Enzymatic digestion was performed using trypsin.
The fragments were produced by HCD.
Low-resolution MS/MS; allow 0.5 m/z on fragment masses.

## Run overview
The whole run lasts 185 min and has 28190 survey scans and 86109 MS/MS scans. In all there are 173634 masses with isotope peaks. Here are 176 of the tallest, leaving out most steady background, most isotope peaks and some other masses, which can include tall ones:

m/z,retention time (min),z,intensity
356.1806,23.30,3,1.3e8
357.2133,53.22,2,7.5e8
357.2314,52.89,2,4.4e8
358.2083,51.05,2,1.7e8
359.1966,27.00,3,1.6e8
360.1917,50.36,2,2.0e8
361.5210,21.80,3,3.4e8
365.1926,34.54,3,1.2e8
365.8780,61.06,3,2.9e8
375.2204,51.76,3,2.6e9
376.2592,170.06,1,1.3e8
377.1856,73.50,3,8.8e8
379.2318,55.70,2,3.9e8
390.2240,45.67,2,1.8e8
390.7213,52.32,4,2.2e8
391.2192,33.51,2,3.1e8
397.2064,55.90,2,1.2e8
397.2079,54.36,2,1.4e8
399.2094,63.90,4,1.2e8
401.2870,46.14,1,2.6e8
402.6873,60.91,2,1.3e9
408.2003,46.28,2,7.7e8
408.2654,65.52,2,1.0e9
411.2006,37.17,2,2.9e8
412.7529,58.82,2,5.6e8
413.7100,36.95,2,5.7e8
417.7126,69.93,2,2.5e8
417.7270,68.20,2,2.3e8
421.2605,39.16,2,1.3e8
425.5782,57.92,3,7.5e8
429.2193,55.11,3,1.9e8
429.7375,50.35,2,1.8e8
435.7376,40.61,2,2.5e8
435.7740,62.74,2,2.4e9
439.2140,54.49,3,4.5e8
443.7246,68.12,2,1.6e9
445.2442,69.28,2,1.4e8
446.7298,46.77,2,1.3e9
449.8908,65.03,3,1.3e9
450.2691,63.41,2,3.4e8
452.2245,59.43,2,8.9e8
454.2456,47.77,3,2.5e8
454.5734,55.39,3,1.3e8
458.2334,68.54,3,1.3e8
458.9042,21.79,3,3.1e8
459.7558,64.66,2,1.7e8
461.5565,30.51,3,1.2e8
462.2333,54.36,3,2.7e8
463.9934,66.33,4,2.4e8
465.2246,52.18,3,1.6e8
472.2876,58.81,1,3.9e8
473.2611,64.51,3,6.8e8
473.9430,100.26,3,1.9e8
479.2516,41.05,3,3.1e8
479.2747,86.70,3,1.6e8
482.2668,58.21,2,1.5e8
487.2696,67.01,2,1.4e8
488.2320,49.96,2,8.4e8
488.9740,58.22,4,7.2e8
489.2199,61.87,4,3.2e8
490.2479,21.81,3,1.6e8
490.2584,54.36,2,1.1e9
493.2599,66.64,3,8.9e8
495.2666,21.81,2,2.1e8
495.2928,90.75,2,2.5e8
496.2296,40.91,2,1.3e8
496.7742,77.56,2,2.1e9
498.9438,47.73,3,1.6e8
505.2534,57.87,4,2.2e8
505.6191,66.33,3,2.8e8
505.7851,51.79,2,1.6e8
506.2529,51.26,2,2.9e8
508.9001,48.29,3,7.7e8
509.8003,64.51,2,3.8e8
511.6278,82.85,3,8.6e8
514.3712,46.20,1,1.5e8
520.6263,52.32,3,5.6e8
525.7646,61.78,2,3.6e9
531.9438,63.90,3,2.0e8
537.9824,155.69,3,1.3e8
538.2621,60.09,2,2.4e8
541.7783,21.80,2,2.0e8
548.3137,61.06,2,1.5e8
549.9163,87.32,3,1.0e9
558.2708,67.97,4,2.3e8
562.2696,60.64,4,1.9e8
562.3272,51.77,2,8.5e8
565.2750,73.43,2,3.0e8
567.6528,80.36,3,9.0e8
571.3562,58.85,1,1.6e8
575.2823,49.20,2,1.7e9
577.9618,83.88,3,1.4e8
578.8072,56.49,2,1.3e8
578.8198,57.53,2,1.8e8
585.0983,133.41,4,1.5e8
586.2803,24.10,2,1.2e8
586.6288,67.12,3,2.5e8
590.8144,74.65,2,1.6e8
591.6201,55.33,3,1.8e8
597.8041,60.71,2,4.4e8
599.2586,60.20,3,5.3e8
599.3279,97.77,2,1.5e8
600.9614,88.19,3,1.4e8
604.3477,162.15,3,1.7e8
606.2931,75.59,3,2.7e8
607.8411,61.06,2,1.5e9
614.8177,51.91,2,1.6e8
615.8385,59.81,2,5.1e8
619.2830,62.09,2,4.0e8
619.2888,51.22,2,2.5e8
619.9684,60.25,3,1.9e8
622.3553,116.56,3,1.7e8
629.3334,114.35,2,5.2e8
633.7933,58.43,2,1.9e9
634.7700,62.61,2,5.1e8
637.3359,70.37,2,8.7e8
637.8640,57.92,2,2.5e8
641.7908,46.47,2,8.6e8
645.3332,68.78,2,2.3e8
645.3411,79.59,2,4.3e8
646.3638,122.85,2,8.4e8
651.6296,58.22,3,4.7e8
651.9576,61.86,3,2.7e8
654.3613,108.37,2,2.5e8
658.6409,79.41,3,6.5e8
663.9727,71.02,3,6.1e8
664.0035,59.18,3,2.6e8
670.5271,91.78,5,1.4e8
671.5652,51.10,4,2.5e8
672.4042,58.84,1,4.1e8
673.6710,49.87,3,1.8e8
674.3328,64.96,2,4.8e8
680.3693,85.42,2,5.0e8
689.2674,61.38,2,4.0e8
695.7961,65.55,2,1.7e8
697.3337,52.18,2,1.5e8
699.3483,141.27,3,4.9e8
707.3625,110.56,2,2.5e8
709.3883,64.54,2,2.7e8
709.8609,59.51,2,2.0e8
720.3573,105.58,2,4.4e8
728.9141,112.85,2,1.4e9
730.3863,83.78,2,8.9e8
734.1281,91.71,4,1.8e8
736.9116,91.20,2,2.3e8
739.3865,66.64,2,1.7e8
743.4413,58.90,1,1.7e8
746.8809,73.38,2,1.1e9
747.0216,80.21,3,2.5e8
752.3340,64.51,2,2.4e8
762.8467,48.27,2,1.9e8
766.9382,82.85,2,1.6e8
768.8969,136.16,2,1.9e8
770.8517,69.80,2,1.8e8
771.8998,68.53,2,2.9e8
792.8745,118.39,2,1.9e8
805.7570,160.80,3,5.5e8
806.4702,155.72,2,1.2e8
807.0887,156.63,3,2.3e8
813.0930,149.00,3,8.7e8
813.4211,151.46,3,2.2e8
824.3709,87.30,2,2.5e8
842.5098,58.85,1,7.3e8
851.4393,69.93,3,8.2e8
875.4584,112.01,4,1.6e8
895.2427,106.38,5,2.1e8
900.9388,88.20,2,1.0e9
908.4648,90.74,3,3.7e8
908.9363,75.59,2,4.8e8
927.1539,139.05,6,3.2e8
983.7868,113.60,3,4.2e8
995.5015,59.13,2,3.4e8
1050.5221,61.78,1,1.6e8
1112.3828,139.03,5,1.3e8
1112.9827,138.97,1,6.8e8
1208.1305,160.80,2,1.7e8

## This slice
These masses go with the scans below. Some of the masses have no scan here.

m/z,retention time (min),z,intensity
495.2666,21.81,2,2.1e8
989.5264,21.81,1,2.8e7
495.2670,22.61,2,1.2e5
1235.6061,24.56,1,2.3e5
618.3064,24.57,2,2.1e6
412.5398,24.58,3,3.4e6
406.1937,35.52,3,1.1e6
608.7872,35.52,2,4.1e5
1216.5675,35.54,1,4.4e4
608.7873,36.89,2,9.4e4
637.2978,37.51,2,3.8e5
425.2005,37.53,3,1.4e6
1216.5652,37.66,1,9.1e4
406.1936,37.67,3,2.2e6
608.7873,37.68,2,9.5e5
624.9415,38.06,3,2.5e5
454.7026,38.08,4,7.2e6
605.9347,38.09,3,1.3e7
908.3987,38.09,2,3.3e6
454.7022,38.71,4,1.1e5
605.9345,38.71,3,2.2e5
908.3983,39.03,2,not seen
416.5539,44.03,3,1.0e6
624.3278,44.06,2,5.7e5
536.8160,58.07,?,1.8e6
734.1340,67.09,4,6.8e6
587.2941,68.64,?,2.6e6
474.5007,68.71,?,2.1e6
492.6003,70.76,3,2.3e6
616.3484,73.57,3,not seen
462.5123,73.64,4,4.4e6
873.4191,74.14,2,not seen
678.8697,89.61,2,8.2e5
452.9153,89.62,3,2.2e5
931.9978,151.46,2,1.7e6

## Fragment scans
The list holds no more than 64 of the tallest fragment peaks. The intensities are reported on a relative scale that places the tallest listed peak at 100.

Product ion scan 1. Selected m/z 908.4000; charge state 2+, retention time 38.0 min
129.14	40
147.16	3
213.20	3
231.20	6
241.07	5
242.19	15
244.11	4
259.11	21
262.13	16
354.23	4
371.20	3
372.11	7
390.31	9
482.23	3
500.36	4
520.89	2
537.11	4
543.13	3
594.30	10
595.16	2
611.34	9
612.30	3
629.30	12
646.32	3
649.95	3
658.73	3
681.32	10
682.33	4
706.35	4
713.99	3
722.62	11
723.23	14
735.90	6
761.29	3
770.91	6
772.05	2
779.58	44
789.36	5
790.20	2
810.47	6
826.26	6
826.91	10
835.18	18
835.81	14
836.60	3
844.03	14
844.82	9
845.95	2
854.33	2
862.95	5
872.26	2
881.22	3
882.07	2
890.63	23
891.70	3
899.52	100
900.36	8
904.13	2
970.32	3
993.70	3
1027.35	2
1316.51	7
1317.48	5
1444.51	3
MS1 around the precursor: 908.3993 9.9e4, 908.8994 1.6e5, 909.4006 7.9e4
Possible identities:
- EELKEC(+57.02)GC(+57.02)ESGFKDK, probability 99%
Fragment ions:
| m/z | ion |
|---|---|
| 147.16 | y(1)+ +K |
| 262.13 | y(2)+ +D |
| 390.31 | y(3)+ +K |
| 594.30 | y(5)+ +GF |
| 681.32 | y(6)+ +S |
| 810.47 | y(7)+ +E |
| 1027.35 | y(9)+ +GC(+57.02) |
| 1316.51 | y(11)+ +EC(+57.02) |
| 658.73 | y(11)++ |
| 723.23 | y(12)++ +K |
| 779.58 | y(13)++ +L |
| 844.03 | y(14)++ +E |
| 259.11 | b(2)+ +EE |
| 372.11 | b(3)+ +L |
| 500.36 | b(4)+ +K |
| 629.30 | b(5)+ +E |
| 789.36 | b(6)+ +C(+57.02) |
| 129.14 | y(1)-H2O+ |
| 244.11 | y(2)-H2O+ |
| 241.07 | b(2)-H2O+ |
| 354.23 | b(3)-H2O+ |
| 482.23 | b(4)-H2O+ |
| 611.34 | b(5)-H2O+ |
| 231.20 | a(2)+ |
| 761.29 | a(6)+ |
| 899.52 | p-H2O++ |
| 595.16 | y(5)+ isotope |
| 682.33 | y(6)+ isotope |
| 790.20 | b(6)+ isotope |
| 1317.48 | y(11)+ isotope |

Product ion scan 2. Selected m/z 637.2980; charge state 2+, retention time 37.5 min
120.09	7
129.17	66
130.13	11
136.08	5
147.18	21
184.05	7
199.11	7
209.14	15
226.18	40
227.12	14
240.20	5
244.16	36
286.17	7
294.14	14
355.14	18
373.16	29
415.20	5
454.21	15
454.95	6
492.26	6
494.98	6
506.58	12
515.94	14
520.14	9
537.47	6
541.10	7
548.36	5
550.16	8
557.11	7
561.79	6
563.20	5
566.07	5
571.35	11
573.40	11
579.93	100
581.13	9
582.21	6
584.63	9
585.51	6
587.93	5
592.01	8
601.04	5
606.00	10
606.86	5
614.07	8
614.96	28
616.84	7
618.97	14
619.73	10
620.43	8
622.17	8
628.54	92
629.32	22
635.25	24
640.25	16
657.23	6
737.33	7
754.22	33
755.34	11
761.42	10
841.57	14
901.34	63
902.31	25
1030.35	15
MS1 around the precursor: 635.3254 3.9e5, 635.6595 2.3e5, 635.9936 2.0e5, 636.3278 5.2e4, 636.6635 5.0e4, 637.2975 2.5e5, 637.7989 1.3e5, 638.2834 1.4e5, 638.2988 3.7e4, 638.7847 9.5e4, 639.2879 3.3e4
Possible identities:
- DKEFDK(+57.02)C(+57.02)FK, probability 75%
- none of these, probability 25%
Fragment ions:
| m/z | ion |
|---|---|
| 147.18 | y(1)+ +K |
| 294.14 | y(2)+ +F |
| 454.21 | y(3)+ +C(+57.02) |
| 754.22 | y(5)+ +DK(+57.02) |
| 901.34 | y(6)+ +F |
| 1030.35 | y(7)+ +E |
| 515.94 | y(7)++ |
| 579.93 | y(8)++ +K |
| 244.16 | b(2)+ +DK |
| 373.16 | b(3)+ +E |
| 520.14 | b(4)+ +F |
| 635.25 | b(5)+ +D |
| 129.17 | y(1)-H2O+ |
| 737.33 | y(5)-NH3+ |
| 226.18 | b(2)-H2O+ |
| 355.14 | b(3)-H2O+ |
| 492.26 | a(4)+ |
| 628.54 | p-H2O++ |
| 120.09 | imm. F |
| 755.34 | y(5)+ isotope |
| 902.31 | y(6)+ isotope |

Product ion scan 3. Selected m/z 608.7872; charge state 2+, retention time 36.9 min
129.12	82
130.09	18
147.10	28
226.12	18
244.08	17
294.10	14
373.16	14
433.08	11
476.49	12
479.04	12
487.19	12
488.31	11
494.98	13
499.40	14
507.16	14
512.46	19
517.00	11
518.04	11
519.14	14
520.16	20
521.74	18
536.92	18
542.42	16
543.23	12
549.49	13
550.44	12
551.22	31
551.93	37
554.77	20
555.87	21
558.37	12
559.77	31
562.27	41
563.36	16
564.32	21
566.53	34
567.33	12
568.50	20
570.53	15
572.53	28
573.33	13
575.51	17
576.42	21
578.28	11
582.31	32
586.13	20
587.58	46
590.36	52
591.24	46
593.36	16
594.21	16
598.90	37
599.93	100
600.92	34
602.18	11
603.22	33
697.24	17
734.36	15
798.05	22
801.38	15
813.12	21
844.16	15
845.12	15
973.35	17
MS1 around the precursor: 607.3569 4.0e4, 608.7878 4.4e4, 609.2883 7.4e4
Possible identities:
- DKEFDKC(+57.02)FK, probability 99%
Fragment ions:
| m/z | ion |
|---|---|
| 147.10 | y(1)+ +K |
| 294.10 | y(2)+ +F |
| 582.31 | y(4)+ +KC(+57.02) |
| 697.24 | y(5)+ +D |
| 973.35 | y(7)+ +EF |
| 487.19 | y(7)++ |
| 551.22 | y(8)++ +K |
| 244.08 | b(2)+ +DK |
| 373.16 | b(3)+ +E |
| 520.16 | b(4)+ +F |
| 129.12 | y(1)-H2O+ |
| 226.12 | b(2)-H2O+ |
| 599.93 | p-H2O++ |

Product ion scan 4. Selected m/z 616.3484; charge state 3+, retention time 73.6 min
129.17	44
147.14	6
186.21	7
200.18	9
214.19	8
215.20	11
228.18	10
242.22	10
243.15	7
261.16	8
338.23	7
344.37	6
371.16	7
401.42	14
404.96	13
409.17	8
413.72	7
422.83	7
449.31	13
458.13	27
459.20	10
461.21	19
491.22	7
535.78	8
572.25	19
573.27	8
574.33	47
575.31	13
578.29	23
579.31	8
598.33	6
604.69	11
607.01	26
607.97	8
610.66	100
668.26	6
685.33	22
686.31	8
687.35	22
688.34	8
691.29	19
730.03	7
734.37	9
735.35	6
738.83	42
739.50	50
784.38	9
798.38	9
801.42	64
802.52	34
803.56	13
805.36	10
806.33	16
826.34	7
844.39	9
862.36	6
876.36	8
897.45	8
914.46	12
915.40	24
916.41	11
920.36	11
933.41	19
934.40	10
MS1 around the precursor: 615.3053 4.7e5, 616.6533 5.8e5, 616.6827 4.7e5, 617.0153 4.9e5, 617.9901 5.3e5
Possible identities:
- ELKPYGSSAINILK(+57.02)EK, probability 70%
- ELKPYGSSAINILKE(+57.02)K, probability 5%
- none of these, probability 25%
Fragment ions, taking the likeliest candidate:
| m/z | ion |
|---|---|
| 147.14 | y(1)+ +K |
| 461.21 | y(3)+ +K(+57.02)E |
| 574.33 | y(4)+ +L |
| 687.35 | y(5)+ +I |
| 344.37 | y(5)++ |
| 801.42 | y(6)+ +N |
| 401.42 | y(6)++ |
| 914.46 | y(7)+ +I |
| 738.83 | y(13)++ |
| 371.16 | b(3)+ +ELK |
| 186.21 | b(3)++ |
| 862.36 | b(8)+ |
| 933.41 | b(9)+ +A |
| 129.17 | y(1)-H2O+ |
| 784.38 | y(6)-NH3+ |
| 897.45 | y(7)-NH3+ |
| 730.03 | y(13)-H2O++ |
| 844.39 | b(8)-H2O+ |
| 422.83 | b(8)-H2O++ |
| 915.40 | b(9)-H2O+ |
| 610.66 | p-H2O+++ |
| 575.31 | y(4)+ isotope |
| 802.52 | y(6)+ isotope |
| 916.41 | b(9)-H2O+ isotope |
| 934.40 | b(9)+ isotope |

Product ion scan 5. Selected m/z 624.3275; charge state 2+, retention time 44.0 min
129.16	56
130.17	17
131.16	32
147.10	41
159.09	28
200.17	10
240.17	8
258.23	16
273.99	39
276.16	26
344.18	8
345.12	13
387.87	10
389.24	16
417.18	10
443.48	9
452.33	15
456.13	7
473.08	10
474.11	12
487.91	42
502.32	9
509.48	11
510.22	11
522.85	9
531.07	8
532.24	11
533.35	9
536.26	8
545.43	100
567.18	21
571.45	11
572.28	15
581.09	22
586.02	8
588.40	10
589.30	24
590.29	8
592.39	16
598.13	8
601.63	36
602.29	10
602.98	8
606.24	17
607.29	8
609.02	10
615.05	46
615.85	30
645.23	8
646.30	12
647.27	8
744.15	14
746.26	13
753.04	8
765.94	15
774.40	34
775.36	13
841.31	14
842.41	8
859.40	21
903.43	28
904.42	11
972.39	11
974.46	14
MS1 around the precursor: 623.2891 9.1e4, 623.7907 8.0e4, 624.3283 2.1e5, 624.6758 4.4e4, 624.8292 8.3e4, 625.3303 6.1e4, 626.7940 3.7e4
Possible identities:
- SADAEK(+57.02)SLLEK, probability 75%
- none of these, probability 25%
Fragment ions:
| m/z | ion |
|---|---|
| 147.10 | y(1)+ +K |
| 276.16 | y(2)+ +E |
| 389.24 | y(3)+ +L |
| 502.32 | y(4)+ +L |
| 589.30 | y(5)+ +S |
| 774.40 | y(6)+ +K(+57.02) |
| 387.87 | y(6)++ |
| 903.43 | y(7)+ +E |
| 452.33 | y(7)++ |
| 974.46 | y(8)+ +A |
| 487.91 | y(8)++ |
| 545.43 | y(9)++ +D |
| 159.09 | b(2)+ +SA |
| 273.99 | b(3)+ +D |
| 345.12 | b(4)+ +A |
| 474.11 | b(5)+ +E |
| 746.26 | b(7)+ +K(+57.02)S |
| 859.40 | b(8)+ +L |
| 972.39 | b(9)+ +L |
| 129.16 | y(1)-H2O+ |
| 536.26 | y(9)-H2O++ |
| 456.13 | b(5)-H2O+ |
| 841.31 | b(8)-H2O+ |
| 131.16 | a(2)+ |
| 615.05 | p-H2O++ |
| 590.29 | y(5)+ isotope |
| 775.36 | y(6)+ isotope |
| 904.42 | y(7)+ isotope |

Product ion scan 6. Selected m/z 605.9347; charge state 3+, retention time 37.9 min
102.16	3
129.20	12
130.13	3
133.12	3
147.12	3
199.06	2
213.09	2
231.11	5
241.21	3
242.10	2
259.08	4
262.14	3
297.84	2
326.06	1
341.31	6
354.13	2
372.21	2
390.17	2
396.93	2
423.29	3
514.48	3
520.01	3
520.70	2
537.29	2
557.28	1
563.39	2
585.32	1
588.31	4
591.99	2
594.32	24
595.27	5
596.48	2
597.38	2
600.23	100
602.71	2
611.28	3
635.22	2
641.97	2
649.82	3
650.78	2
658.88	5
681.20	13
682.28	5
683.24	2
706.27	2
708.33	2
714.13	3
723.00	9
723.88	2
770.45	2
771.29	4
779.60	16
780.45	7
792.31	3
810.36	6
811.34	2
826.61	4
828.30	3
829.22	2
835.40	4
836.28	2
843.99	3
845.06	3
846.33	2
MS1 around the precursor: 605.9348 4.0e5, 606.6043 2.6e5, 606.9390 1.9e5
Same neutral mass as scan 1, in a different charge state and at about the same time. Recurring here: scan 1's y(2)+, y(5)+, y(6)+, y(7)+, y(11)++, y(12)++, y(13)++ and y(14)++.
Possible identities:
- EELKEC(+57.02)GC(+57.02)ESGFKDK, probability 99%
Fragment ions:
| m/z | ion |
|---|---|
| 147.12 | y(1)+ +K |
| 262.14 | y(2)+ +D |
| 537.29 | y(4)+ +FK |
| 594.32 | y(5)+ +G |
| 681.20 | y(6)+ +S |
| 810.36 | y(7)+ +E |
| 658.88 | y(11)++ |
| 723.00 | y(12)++ +K |
| 779.60 | y(13)++ +L |
| 843.99 | y(14)++ +E |
| 259.08 | b(2)+ +EE |
| 129.20 | y(1)-H2O+ |
| 354.13 | b(3)-H2O+ |
| 611.28 | b(5)-H2O+ |
| 828.30 | b(7)-H2O+ |
| 231.11 | a(2)+ |
| 600.23 | p-H2O+++ |
| 595.27 | y(5)+ isotope |
| 682.28 | y(6)+ isotope |
| 811.34 | y(7)+ isotope |
| 829.22 | b(7)-H2O+ isotope |

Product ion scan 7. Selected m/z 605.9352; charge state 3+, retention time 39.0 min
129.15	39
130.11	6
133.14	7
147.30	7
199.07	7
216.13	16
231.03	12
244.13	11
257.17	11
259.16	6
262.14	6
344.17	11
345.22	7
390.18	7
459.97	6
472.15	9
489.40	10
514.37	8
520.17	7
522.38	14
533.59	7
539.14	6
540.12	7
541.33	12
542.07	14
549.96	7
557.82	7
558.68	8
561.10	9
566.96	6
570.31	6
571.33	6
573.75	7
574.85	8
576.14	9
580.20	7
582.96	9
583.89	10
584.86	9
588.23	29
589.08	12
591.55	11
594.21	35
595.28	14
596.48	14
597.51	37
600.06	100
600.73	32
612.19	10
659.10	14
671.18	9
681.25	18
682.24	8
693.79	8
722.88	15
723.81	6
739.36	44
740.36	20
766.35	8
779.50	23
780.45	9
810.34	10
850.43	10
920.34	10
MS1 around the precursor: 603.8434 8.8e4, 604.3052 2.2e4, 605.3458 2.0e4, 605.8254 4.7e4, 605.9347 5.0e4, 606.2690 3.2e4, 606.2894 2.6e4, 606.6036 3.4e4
Same precursor as scan 6. Shared peaks include that scan's b(2)+, y(1)+, y(2)+, y(6)+, y(7)+, y(11)++, y(12)++ and y(13)++.
Possible identities:
- EELKEC(+57.02)GC(+57.02)ESGFKDK, probability 99%
Fragment ions:
| m/z | ion |
|---|---|
| 147.30 | y(1)+ +K |
| 262.14 | y(2)+ +D |
| 390.18 | y(3)+ +K |
| 681.25 | y(6)+ +SGF |
| 810.34 | y(7)+ +E |
| 659.10 | y(11)++ |
| 722.88 | y(12)++ +K |
| 779.50 | y(13)++ +L |
| 259.16 | b(2)+ +EE |
| 129.15 | y(1)-H2O+ |
| 244.13 | y(2)-H2O+ |
| 231.03 | a(2)+ |
| 344.17 | a(3)+ |
| 594.21 | y(5)+ or y(10)++ |
| 612.19 | b(5)-NH3+ or b(10)++ |
| 600.06 | p-H2O+++ |
| 682.24 | y(6)+ isotope |

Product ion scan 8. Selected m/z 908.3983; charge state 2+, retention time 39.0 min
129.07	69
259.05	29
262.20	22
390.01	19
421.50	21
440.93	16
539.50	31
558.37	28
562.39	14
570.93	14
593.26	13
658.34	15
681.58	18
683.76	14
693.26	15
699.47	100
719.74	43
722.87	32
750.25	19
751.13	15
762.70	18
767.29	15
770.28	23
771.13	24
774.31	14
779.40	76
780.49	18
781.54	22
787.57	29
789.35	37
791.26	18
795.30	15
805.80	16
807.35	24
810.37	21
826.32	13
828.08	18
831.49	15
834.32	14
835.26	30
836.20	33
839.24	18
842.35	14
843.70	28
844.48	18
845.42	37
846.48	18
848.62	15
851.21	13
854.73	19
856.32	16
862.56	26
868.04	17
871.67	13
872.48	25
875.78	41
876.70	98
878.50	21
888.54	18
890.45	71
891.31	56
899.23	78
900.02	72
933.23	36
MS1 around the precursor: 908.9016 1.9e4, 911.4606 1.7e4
The same neutral mass as scan 6, at another charge. Shared peaks include scan 6's b(2)+, y(2)+, y(7)+, y(12)++ and y(13)++.
Possible identities:
- EELKEC(+57.02)GC(+57.02)ESGFKDK, probability 99%
Fragment ions:
| m/z | ion |
|---|---|
| 262.20 | y(2)+ +DK |
| 810.37 | y(7)+ |
| 722.87 | y(12)++ |
| 779.40 | y(13)++ +L |
| 259.05 | b(2)+ +EE |
| 789.35 | b(6)+ |
| 129.07 | y(1)-H2O+ |
| 899.23 | p-H2O++ |

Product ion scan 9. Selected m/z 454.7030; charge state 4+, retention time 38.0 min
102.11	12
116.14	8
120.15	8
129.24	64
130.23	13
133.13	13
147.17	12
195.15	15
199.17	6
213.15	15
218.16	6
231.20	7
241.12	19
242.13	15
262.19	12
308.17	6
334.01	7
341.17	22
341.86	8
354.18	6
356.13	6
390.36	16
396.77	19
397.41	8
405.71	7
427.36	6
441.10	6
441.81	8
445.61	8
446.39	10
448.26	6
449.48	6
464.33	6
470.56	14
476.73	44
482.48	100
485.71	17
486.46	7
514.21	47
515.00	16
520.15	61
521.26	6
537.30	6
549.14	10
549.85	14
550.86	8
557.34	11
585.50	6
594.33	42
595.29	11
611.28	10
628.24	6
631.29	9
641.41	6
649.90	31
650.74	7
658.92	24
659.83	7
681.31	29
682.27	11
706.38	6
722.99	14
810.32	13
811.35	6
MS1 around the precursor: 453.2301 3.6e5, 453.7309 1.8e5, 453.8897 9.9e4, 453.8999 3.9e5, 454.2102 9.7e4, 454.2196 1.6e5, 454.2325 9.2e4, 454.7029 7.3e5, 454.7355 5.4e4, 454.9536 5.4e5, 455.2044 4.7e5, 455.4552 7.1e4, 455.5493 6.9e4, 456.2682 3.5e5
The same neutral mass as scan 6, at another charge and at about the same time. Shared peaks include that scan's y(1)+, y(2)+, y(4)+, y(5)+, y(6)+, y(7)+, y(11)++ and y(12)++.
Possible identities:
- EELKEC(+57.02)GC(+57.02)ESGFKDK, probability 99%
Fragment ions:
| m/z | ion |
|---|---|
| 147.17 | y(1)+ +K |
| 262.19 | y(2)+ +D |
| 390.36 | y(3)+ +K |
| 537.30 | y(4)+ +F |
| 594.33 | y(5)+ +G |
| 681.31 | y(6)+ +S |
| 341.17 | y(6)++ |
| 810.32 | y(7)+ +E |
| 405.71 | y(7)++ |
| 485.71 | y(8)++ +C(+57.02) |
| 514.21 | y(9)++ +G |
| 658.92 | y(11)++ +EC(+57.02) |
| 722.99 | y(12)++ +K |
| 482.48 | y(12)+++ |
| 520.15 | y(13)+++ +L |
| 129.24 | y(1)-H2O+ |
| 649.90 | y(11)-H2O++ |
| 241.12 | b(2)-H2O+ |
| 354.18 | b(3)-H2O+ |
| 611.28 | b(5)-H2O+ |
| 631.29 | b(11)-H2O++ |
| 102.11 | a(1)+ |
| 231.20 | a(2)+ |
| 396.77 | y(10)+++ or y(7)-H2O++ |
| 120.15 | imm. F |
| 595.29 | y(5)+ isotope |
| 682.27 | y(6)+ isotope |
| 811.35 | y(7)+ isotope |

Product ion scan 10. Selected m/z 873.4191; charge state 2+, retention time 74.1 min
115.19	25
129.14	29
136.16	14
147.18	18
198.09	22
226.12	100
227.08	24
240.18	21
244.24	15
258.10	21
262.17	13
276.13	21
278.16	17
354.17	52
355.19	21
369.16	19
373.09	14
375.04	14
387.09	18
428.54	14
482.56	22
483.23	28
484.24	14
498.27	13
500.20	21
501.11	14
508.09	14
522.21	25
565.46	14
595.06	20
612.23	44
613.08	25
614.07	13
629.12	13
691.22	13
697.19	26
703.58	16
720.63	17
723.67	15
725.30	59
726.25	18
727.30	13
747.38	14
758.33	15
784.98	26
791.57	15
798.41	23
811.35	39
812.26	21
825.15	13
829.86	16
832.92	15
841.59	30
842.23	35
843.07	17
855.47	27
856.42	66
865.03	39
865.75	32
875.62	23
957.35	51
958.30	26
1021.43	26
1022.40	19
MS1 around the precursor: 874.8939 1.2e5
Possible identities:
- PQQEELPLSSDM(+15.99)VEK, probability 99%
Fragment ions:
| m/z | ion |
|---|---|
| 147.18 | y(1)+ +K |
| 276.13 | y(2)+ +E |
| 522.21 | y(4)+ +M(+15.99)V |
| 811.35 | y(7)+ +SSD |
| 1021.43 | y(9)+ +PL |
| 226.12 | b(2)+ +PQ |
| 354.17 | b(3)+ +Q |
| 483.23 | b(4)+ +E |
| 612.23 | b(5)+ +E |
| 725.30 | b(6)+ +L |
| 129.14 | y(1)-H2O+ |
| 258.10 | y(2)-H2O+ |
| 198.09 | a(2)+ |
| 726.25 | b(6)+ isotope |
| 812.26 | y(7)+ isotope |

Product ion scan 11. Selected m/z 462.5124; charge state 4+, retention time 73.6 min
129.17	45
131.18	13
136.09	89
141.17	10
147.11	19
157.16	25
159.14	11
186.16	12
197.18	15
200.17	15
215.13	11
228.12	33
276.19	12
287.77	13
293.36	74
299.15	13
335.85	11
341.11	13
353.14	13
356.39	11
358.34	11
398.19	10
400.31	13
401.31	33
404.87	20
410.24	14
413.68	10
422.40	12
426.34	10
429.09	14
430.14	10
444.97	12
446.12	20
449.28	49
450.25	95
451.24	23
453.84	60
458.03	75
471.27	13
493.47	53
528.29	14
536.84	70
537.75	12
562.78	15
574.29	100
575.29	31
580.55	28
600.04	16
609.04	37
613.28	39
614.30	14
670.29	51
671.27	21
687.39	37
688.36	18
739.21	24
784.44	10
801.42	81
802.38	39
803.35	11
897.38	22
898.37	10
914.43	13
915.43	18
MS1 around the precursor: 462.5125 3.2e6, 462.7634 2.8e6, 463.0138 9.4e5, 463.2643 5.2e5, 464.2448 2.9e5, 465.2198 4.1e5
Possible identities:
- ELKPYGSSAINILK(+57.02)EK, probability 70%
- none of these, probability 30%
Fragment ions:
| m/z | ion |
|---|---|
| 147.11 | y(1)+ +K |
| 276.19 | y(2)+ +E |
| 574.29 | y(4)+ +LK(+57.02) |
| 287.77 | y(4)++ |
| 687.39 | y(5)+ +I |
| 801.42 | y(6)+ +N |
| 401.31 | y(6)++ |
| 914.43 | y(7)+ +I |
| 493.47 | y(8)++ +A |
| 536.84 | y(9)++ +S |
| 358.34 | y(9)+++ |
| 609.04 | y(11)++ +GS |
| 739.21 | y(13)++ +PY |
| 186.16 | b(3)++ +ELK |
| 784.44 | y(6)-NH3+ |
| 353.14 | b(3)-H2O+ |
| 450.25 | b(4)-H2O+ |
| 613.28 | b(5)-H2O+ |
| 215.13 | a(2)+ |
| 670.29 | b(6)-H2O+ or y(5)-NH3+ |
| 136.09 | imm. Y |
| 451.24 | b(4)-H2O+ isotope |
| 575.29 | y(4)+ isotope |
| 614.30 | b(5)-H2O+ isotope |
| 802.38 | y(6)+ isotope |

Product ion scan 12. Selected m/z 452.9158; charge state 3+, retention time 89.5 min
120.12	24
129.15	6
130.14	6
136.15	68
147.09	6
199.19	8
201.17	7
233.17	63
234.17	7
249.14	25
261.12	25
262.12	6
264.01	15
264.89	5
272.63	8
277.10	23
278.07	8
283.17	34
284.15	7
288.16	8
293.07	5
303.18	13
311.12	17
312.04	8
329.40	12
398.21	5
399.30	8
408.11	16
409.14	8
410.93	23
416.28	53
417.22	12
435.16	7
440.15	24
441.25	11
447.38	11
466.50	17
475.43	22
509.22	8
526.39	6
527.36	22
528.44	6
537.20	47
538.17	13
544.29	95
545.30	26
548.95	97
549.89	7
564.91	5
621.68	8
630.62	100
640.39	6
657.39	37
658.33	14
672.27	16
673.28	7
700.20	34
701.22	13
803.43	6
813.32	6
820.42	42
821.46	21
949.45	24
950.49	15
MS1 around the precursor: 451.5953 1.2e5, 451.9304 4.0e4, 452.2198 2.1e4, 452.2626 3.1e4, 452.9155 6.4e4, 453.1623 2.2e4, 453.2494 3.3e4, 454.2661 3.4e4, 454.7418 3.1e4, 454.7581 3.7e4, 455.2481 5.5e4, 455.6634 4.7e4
Possible identities:
- PYFEYLQIRK, probability 99%
Fragment ions:
| m/z | ion |
|---|---|
| 147.09 | y(1)+ +K |
| 303.18 | y(2)+ +R |
| 416.28 | y(3)+ +I |
| 544.29 | y(4)+ +Q |
| 272.63 | y(4)++ |
| 657.39 | y(5)+ +L |
| 329.40 | y(5)++ |
| 820.42 | y(6)+ +Y |
| 410.93 | y(6)++ |
| 949.45 | y(7)+ +E |
| 475.43 | y(7)++ |
| 548.95 | y(8)++ +F |
| 630.62 | y(9)++ +Y |
| 261.12 | b(2)+ +PY |
| 408.11 | b(3)+ +F |
| 537.20 | b(4)+ +E |
| 700.20 | b(5)+ +Y |
| 813.32 | b(6)+ +L |
| 399.30 | y(3)-NH3+ |
| 640.39 | y(5)-NH3+ |
| 803.43 | y(6)-NH3+ |
| 233.17 | a(2)+ |
| 509.22 | a(4)+ |
| 120.12 | imm. F |
| 136.15 | imm. Y |
| 417.22 | y(3)+ isotope |
| 538.17 | b(4)+ isotope |
| 545.30 | y(4)+ isotope |
| 658.33 | y(5)+ isotope |
| 701.22 | b(5)+ isotope |
| 821.46 | y(6)+ isotope |
| 950.49 | y(7)+ isotope |

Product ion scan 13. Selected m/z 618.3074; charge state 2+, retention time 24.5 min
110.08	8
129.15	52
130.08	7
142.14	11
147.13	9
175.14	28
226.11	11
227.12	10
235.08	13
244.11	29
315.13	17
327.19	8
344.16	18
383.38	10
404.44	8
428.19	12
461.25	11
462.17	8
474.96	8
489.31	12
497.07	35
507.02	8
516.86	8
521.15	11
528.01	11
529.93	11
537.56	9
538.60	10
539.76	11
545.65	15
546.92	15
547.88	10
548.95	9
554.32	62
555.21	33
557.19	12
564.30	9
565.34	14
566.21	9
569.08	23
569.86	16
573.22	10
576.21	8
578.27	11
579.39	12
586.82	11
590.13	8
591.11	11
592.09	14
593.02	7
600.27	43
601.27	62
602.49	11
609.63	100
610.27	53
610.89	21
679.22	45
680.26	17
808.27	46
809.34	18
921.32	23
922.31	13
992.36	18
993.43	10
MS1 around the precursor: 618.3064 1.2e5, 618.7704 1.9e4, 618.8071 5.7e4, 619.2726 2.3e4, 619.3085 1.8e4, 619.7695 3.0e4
Possible identities:
- KDALESC(+57.02)KER, probability 99%
Fragment ions:
| m/z | ion |
|---|---|
| 175.14 | y(1)+ +R |
| 592.09 | y(4)+ +C(+57.02)KE |
| 679.22 | y(5)+ +S |
| 808.27 | y(6)+ +E |
| 404.44 | y(6)++ |
| 921.32 | y(7)+ +L |
| 461.25 | y(7)++ |
| 992.36 | y(8)+ +A |
| 497.07 | y(8)++ |
| 554.32 | y(9)++ +D |
| 244.11 | b(2)+ +KD |
| 315.13 | b(3)+ +A |
| 428.19 | b(4)+ +L |
| 557.19 | b(5)+ +E |
| 226.11 | b(2)-H2O+ |
| 609.63 | p-H2O++ |
| 610.27 | p-NH3++ |
| 680.26 | y(5)+ isotope |
| 809.34 | y(6)+ isotope |
| 922.31 | y(7)+ isotope |
| 993.43 | y(8)+ isotope |

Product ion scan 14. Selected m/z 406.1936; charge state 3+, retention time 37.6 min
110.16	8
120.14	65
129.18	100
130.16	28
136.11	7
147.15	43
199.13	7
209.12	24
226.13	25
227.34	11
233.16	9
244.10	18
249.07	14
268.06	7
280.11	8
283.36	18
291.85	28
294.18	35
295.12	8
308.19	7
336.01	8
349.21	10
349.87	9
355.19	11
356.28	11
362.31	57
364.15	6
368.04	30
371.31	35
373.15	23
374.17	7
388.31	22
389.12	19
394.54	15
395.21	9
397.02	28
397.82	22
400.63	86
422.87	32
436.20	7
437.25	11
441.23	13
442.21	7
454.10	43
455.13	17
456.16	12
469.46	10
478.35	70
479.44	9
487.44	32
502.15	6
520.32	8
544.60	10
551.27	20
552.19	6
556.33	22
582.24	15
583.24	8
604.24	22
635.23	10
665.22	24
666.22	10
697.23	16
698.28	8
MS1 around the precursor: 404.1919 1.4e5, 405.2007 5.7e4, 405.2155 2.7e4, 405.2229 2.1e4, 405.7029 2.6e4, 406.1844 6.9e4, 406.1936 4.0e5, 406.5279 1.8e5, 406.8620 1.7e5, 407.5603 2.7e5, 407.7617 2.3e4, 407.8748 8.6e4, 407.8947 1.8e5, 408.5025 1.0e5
The same neutral mass as scan 3, at another charge. Recurring here: that scan's b(3)+, b(4)+, y(1)+, y(2)+, y(4)+, y(5)+, y(7)++ and y(8)++.
Possible identities:
- DKEFDKC(+57.02)FK, probability 99%
Fragment ions:
| m/z | ion |
|---|---|
| 147.15 | y(1)+ +K |
| 294.18 | y(2)+ +F |
| 454.10 | y(3)+ +C(+57.02) |
| 582.24 | y(4)+ +K |
| 291.85 | y(4)++ |
| 697.23 | y(5)+ +D |
| 349.21 | y(5)++ |
| 422.87 | y(6)++ +F |
| 487.44 | y(7)++ +E |
| 551.27 | y(8)++ +K |
| 244.10 | b(2)+ +DK |
| 373.15 | b(3)+ +E |
| 520.32 | b(4)+ +F |
| 635.23 | b(5)+ +D |
| 129.18 | y(1)-H2O+ |
| 436.20 | y(3)-H2O+ |
| 226.13 | b(2)-H2O+ |
| 355.19 | b(3)-H2O+ |
| 502.15 | b(4)-H2O+ |
| 120.14 | imm. F |
| 374.17 | b(3)+ isotope |
| 455.13 | y(3)+ isotope |
| 698.28 | y(5)+ isotope |

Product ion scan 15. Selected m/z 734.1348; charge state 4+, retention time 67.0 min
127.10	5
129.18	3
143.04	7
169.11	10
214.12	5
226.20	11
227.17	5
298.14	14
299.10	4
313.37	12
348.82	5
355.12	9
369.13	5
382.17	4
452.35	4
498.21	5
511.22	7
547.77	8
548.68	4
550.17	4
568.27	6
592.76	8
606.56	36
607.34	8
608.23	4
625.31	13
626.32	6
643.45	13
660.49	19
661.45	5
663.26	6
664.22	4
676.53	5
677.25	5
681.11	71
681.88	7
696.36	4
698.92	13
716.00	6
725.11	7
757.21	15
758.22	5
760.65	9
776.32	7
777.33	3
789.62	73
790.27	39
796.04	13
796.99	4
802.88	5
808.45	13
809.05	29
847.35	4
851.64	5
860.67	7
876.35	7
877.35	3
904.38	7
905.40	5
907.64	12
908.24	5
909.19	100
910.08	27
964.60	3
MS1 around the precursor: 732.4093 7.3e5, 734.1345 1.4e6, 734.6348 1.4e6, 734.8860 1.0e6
Possible identities:
- AAAPAEGPPGGIQPEAAEPKPTAEAPK(+57.02)APR, probability 70%
- none of these, probability 30%
Fragment ions:
| m/z | ion |
|---|---|
| 625.31 | y(5)+ |
| 313.37 | y(5)++ |
| 696.36 | y(6)+ +A |
| 660.49 | y(12)++ |
| 760.65 | y(14)++ +AE |
| 796.04 | y(15)++ +A |
| 860.67 | y(16)++ +E |
| 909.19 | y(17)++ +P |
| 606.56 | y(17)+++ |
| 757.21 | y(22)+++ |
| 789.62 | y(23)+++ +P |
| 907.64 | y(27)+++ |
| 143.04 | b(2)+ +AA |
| 214.12 | b(3)+ +A |
| 382.17 | b(5)+ +PA |
| 511.22 | b(6)+ +E |
| 568.27 | b(7)+ +G |
| 876.35 | b(11)+ |
| 698.92 | b(16)-H2O++ |
| 626.32 | y(5)+ isotope |
| 877.35 | b(11)+ isotope |

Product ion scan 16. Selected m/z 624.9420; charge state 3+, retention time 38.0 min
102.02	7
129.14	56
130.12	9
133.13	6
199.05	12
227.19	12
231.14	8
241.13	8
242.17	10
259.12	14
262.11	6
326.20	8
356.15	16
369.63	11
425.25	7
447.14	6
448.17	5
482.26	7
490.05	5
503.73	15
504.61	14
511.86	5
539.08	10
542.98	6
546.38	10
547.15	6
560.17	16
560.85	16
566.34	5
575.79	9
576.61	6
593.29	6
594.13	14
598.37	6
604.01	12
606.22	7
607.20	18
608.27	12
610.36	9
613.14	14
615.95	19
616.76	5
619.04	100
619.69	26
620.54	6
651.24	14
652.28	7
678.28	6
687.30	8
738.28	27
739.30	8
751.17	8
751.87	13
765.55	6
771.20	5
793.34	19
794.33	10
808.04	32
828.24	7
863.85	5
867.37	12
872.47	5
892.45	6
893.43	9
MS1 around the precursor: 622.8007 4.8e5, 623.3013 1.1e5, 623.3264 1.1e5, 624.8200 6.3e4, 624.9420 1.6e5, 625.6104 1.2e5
Relative to scan 1, this peptide measures about 57.02 Da heavier. Shared peaks include that scan's b(2)+ and y(2)+. Shifted by that mass, divided by the ion's charge: scan 1's y(3)+ to 447.14, y(5)+ to 651.24, y(6)+ to 738.28, y(7)+ to 867.37, y(11)++ to 687.30.
Possible identities:
- EELKEC(+57.02)GC(+57.02)ESGFK(+57.02)DK, probability 75%
- none of these, probability 25%
Fragment ions:
| m/z | ion |
|---|---|
| 262.11 | y(2)+ +DK |
| 447.14 | y(3)+ +K(+57.02) |
| 594.13 | y(4)+ +F |
| 651.24 | y(5)+ +G |
| 326.20 | y(5)++ |
| 738.28 | y(6)+ +S |
| 369.63 | y(6)++ |
| 867.37 | y(7)+ +E |
| 687.30 | y(11)++ |
| 751.17 | y(12)++ +K |
| 808.04 | y(13)++ +L |
| 539.08 | y(13)+++ |
| 872.47 | y(14)++ +E |
| 259.12 | b(2)+ +EE |
| 503.73 | b(8)++ |
| 129.14 | y(1)-H2O+ |
| 425.25 | y(7)-H2O++ |
| 678.28 | y(11)-H2O++ |
| 482.26 | b(4)-H2O+ |
| 771.20 | b(6)-H2O+ |
| 828.24 | b(7)-H2O+ |
| 102.02 | a(1)+ |
| 619.04 | p-H2O+++ |
| 652.28 | y(5)+ isotope |
| 739.30 | y(6)+ isotope |

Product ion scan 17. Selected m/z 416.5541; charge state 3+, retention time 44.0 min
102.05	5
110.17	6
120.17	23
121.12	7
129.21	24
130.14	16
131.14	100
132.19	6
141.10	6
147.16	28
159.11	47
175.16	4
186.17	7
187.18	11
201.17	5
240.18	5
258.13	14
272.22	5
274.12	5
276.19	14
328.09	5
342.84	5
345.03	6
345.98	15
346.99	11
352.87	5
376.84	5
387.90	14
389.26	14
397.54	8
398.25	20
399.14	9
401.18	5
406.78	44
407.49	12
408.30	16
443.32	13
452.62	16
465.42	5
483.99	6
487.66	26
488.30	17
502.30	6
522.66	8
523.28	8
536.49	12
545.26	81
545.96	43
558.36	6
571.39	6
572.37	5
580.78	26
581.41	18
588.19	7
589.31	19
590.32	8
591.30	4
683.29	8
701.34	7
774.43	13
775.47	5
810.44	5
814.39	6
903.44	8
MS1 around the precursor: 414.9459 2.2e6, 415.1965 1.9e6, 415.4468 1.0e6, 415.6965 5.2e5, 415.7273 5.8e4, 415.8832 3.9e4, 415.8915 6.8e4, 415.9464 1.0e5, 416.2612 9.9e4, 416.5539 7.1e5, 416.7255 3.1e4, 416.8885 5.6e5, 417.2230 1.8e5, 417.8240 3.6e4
Possible identities:
- SADAEK(+57.02)SLLEK, probability 90%
Fragment ions:
| m/z | ion |
|---|---|
| 147.16 | y(1)+ +K |
| 276.19 | y(2)+ +E |
| 389.26 | y(3)+ +L |
| 502.30 | y(4)+ +L |
| 589.31 | y(5)+ +S |
| 774.43 | y(6)+ +K(+57.02) |
| 903.44 | y(7)+ +E |
| 452.62 | y(7)++ |
| 487.66 | y(8)++ +A |
| 545.26 | y(9)++ +D |
| 580.78 | y(10)++ +A |
| 159.11 | b(2)+ +SA |
| 274.12 | b(3)+ +D |
| 345.03 | b(4)+ +A |
| 129.21 | y(1)-H2O+ |
| 258.13 | y(2)-H2O+ |
| 571.39 | y(5)-H2O+ |
| 443.32 | y(7)-H2O++ |
| 536.49 | y(9)-H2O++ |
| 141.10 | b(2)-H2O+ |
| 131.14 | a(2)+ |
| 387.90 | y(6)++ or y(10)+++ |
| 590.32 | y(5)+ isotope |
| 775.47 | y(6)+ isotope |

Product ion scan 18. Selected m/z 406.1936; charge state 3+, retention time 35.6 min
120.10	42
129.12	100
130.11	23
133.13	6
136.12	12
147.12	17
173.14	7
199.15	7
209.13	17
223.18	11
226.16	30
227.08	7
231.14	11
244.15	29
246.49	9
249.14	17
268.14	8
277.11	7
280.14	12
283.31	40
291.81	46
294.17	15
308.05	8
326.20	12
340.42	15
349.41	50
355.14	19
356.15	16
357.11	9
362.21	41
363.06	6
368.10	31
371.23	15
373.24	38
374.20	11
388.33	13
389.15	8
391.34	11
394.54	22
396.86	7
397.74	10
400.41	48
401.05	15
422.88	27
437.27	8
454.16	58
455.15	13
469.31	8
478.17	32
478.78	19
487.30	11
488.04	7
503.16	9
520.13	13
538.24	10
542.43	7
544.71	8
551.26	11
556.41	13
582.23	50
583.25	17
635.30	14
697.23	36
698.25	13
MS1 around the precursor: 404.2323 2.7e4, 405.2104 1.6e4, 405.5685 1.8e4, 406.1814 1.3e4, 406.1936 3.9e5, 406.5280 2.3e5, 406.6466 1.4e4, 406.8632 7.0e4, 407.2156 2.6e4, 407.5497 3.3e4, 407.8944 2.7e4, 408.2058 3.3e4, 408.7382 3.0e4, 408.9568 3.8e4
Same precursor as scan 14, but 2 min earlier. The peaks in common include scan 14's y(3)+, y(4)+, y(4)++, y(5)+, y(5)++, y(6)++, y(7)++ and y(8)++.
Possible identities:
- DKEFDKC(+57.02)FK, probability 99%
Fragment ions:
| m/z | ion |
|---|---|
| 147.12 | y(1)+ +K |
| 294.17 | y(2)+ +F |
| 454.16 | y(3)+ +C(+57.02) |
| 582.23 | y(4)+ +K |
| 291.81 | y(4)++ |
| 697.23 | y(5)+ +D |
| 349.41 | y(5)++ |
| 422.88 | y(6)++ +F |
| 487.30 | y(7)++ +E |
| 551.26 | y(8)++ +K |
| 368.10 | y(8)+++ |
| 244.15 | b(2)+ +DK |
| 373.24 | b(3)+ +E |
| 520.13 | b(4)+ +F |
| 635.30 | b(5)+ +D |
| 129.12 | y(1)-H2O+ |
| 277.11 | y(2)-NH3+ |
| 542.43 | y(8)-H2O++ |
| 355.14 | b(3)-H2O+ |
| 400.41 | p-H2O+++ |
| 120.10 | imm. F |
| 374.20 | b(3)+ isotope |
| 455.15 | y(3)+ isotope |
| 583.25 | y(4)+ isotope |
| 698.25 | y(5)+ isotope |

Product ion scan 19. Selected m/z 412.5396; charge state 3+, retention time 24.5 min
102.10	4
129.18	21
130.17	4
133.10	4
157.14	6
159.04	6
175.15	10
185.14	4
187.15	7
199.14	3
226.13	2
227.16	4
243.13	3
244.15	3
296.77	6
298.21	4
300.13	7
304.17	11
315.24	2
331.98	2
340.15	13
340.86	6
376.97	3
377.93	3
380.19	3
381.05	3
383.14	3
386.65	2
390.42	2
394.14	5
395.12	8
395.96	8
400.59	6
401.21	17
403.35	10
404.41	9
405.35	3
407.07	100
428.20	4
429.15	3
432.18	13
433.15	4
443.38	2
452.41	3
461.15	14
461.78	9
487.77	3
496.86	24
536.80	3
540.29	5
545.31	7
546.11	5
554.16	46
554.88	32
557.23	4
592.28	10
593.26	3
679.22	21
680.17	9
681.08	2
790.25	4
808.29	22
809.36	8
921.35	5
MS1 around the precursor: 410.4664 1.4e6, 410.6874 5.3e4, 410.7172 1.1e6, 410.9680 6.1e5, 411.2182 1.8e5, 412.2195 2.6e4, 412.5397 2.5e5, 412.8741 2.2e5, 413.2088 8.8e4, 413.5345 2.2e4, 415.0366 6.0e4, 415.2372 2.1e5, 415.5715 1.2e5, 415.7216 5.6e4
Same neutral mass as scan 13, in a different charge state and at about the same time. Shared peaks include scan 13's y(1)+, y(4)+, y(5)+, y(6)+, y(7)+, y(7)++, y(8)++ and y(9)++.
Possible identities:
- KDALESC(+57.02)KER, probability 99%
Fragment ions:
| m/z | ion |
|---|---|
| 175.15 | y(1)+ +R |
| 304.17 | y(2)+ +E |
| 432.18 | y(3)+ +K |
| 592.28 | y(4)+ +C(+57.02) |
| 679.22 | y(5)+ +S |
| 340.15 | y(5)++ |
| 808.29 | y(6)+ +E |
| 921.35 | y(7)+ +L |
| 461.15 | y(7)++ |
| 496.86 | y(8)++ +A |
| 554.16 | y(9)++ +D |
| 315.24 | b(3)+ +KDA |
| 428.20 | b(4)+ +L |
| 557.23 | b(5)+ +E |
| 226.13 | b(2)-H2O+ |
| 433.15 | y(3)+ isotope |
| 593.26 | y(4)+ isotope |
| 680.17 | y(5)+ isotope |
| 809.36 | y(6)+ isotope |

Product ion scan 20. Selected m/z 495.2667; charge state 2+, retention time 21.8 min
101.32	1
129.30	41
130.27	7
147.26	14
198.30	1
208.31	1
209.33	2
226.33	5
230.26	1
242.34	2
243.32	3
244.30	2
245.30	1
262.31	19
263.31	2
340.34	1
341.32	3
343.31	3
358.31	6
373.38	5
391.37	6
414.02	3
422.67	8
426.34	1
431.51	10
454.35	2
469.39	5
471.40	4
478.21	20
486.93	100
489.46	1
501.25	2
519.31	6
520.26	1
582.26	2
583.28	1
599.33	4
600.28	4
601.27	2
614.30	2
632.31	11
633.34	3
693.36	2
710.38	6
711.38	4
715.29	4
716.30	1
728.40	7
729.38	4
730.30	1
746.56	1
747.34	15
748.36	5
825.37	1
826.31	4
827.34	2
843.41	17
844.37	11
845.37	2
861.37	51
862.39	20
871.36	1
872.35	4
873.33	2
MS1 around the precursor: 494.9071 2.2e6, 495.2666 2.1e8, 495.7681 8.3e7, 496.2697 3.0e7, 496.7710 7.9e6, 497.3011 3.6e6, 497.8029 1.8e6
Possible identities:
- KNDLKEDK, probability 99%
Fragment ions:
| m/z | ion |
|---|---|
| 147.26 | y(1)+ +K |
| 262.31 | y(2)+ +D |
| 391.37 | y(3)+ +E |
| 519.31 | y(4)+ +K |
| 632.31 | y(5)+ +L |
| 747.34 | y(6)+ +D |
| 861.37 | y(7)+ +N |
| 431.51 | y(7)++ |
| 243.32 | b(2)+ +KN |
| 358.31 | b(3)+ +D |
| 471.40 | b(4)+ +L |
| 599.33 | b(5)+ +K |
| 728.40 | b(6)+ +E |
| 843.41 | b(7)+ +D |
| 129.30 | y(1)-H2O+ |
| 341.32 | b(3)-NH3+ |
| 454.35 | b(4)-NH3+ |
| 582.26 | b(5)-NH3+ |
| 710.38 | b(6)-H2O+ |
| 826.31 | b(7)-NH3+ |
| 520.26 | y(4)+ isotope |
| 633.34 | y(5)+ isotope |
| 748.36 | y(6)+ isotope |
| 827.34 | b(7)-NH3+ isotope |
| 844.37 | b(7)+ isotope |
| 862.39 | y(7)+ isotope |

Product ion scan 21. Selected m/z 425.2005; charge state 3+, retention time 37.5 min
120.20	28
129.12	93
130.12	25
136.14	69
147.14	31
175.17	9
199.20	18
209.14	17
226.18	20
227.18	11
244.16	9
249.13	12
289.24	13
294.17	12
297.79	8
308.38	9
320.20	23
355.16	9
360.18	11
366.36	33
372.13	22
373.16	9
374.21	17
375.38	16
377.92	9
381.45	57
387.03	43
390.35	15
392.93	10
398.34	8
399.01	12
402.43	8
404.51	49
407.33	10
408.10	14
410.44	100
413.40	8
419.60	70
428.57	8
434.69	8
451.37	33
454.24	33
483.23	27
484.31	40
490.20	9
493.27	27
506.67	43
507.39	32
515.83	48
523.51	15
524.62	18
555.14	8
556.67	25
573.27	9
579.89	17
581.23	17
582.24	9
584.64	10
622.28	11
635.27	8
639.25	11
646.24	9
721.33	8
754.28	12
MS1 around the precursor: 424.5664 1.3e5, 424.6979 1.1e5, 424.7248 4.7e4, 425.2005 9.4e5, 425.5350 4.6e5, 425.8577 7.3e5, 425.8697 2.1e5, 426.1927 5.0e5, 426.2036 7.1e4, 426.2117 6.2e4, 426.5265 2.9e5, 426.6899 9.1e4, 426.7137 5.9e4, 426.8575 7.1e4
Relative to scan 3, this peptide measures about 57.02 Da heavier. Recurring here: scan 3's b(2)+, y(1)+ and y(2)+. Shifted by that mass, divided by the ion's charge: that scan's y(4)+ to 639.25, y(5)+ to 754.28, y(7)++ to 515.83, y(8)++ to 579.89.
Possible identities:
- DKEFDK(+57.02)C(+57.02)FK, probability 90%
Fragment ions:
| m/z | ion |
|---|---|
| 147.14 | y(1)+ +K |
| 294.17 | y(2)+ +F |
| 454.24 | y(3)+ +C(+57.02) |
| 639.25 | y(4)+ +K(+57.02) |
| 320.20 | y(4)++ |
| 754.28 | y(5)+ +D |
| 377.92 | y(5)++ |
| 451.37 | y(6)++ +F |
| 515.83 | y(7)++ +E |
| 579.89 | y(8)++ +K |
| 387.03 | y(8)+++ |
| 244.16 | b(2)+ +DK |
| 635.27 | b(5)+ +EFD |
| 129.12 | y(1)-H2O+ |
| 226.18 | b(2)-H2O+ |
| 355.16 | b(3)-H2O+ |
| 555.14 | b(8)-H2O++ |
| 419.60 | p-H2O+++ |
| 120.20 | imm. F |

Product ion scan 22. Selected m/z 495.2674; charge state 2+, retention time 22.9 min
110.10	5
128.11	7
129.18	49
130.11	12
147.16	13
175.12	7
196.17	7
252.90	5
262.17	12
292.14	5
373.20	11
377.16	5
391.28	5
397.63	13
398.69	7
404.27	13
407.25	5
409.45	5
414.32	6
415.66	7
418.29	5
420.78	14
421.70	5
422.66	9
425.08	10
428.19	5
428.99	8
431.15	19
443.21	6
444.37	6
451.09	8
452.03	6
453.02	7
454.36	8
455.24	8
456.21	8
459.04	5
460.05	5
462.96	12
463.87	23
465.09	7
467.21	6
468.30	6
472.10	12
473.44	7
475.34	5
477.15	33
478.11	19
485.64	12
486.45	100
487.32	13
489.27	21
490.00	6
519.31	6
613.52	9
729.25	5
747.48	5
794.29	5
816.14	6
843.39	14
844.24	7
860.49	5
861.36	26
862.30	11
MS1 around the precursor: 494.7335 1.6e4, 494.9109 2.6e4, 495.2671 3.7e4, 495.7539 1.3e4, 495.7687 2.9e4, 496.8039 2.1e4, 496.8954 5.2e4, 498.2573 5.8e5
Same precursor as scan 20. The peaks in common include scan 20's b(7)+, y(1)+, y(2)+, y(3)+, y(4)+, y(6)+, y(7)+ and y(7)++.
Possible identities:
- KNDLKEDK, probability 99%
Fragment ions:
| m/z | ion |
|---|---|
| 147.16 | y(1)+ +K |
| 262.17 | y(2)+ +D |
| 391.28 | y(3)+ +E |
| 519.31 | y(4)+ +K |
| 747.48 | y(6)+ +DL |
| 861.36 | y(7)+ +N |
| 431.15 | y(7)++ |
| 843.39 | b(7)+ |
| 129.18 | y(1)-H2O+ |
| 373.20 | y(3)-H2O+ |
| 454.36 | b(4)-NH3+ |
| 486.45 | p-H2O++ |
| 844.24 | b(7)+ isotope |
| 862.30 | y(7)+ isotope |

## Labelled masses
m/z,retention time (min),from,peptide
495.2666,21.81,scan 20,KNDLKEDK
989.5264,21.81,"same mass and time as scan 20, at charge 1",KNDLKEDK
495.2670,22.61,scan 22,KNDLKEDK
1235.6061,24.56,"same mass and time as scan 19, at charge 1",KDALESC(+57.02)KER
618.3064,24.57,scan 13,KDALESC(+57.02)KER
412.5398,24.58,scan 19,KDALESC(+57.02)KER
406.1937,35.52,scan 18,DKEFDKC(+57.02)FK
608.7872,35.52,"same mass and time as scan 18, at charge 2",DKEFDKC(+57.02)FK
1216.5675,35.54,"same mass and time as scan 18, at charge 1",DKEFDKC(+57.02)FK
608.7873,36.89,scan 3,DKEFDKC(+57.02)FK
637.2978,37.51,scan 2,DKEFDK(+57.02)C(+57.02)FK (uncertain)
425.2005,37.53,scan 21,DKEFDK(+57.02)C(+57.02)FK
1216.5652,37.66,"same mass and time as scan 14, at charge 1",DKEFDKC(+57.02)FK
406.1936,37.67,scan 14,DKEFDKC(+57.02)FK
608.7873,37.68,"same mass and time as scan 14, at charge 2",DKEFDKC(+57.02)FK
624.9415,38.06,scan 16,EELKEC(+57.02)GC(+57.02)ESGFK(+57.02)DK (uncertain)
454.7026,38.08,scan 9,EELKEC(+57.02)GC(+57.02)ESGFKDK
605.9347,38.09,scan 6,EELKEC(+57.02)GC(+57.02)ESGFKDK
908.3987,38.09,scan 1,EELKEC(+57.02)GC(+57.02)ESGFKDK
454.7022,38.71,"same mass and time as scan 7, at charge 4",EELKEC(+57.02)GC(+57.02)ESGFKDK
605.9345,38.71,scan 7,EELKEC(+57.02)GC(+57.02)ESGFKDK
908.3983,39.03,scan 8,EELKEC(+57.02)GC(+57.02)ESGFKDK
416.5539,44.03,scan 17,SADAEK(+57.02)SLLEK
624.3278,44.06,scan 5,SADAEK(+57.02)SLLEK (uncertain)
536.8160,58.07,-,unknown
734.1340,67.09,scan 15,AAAPAEGPPGGIQPEAAEPKPTAEAPK(+57.02)APR (uncertain)
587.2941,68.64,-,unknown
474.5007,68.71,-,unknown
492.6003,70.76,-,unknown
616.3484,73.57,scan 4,ELKPYGSSAINILK(+57.02)EK (uncertain)
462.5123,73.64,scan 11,ELKPYGSSAINILK(+57.02)EK (uncertain)
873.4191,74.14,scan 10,PQQEELPLSSDM(+15.99)VEK
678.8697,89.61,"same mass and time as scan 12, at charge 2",PYFEYLQIRK
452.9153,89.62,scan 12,PYFEYLQIRK
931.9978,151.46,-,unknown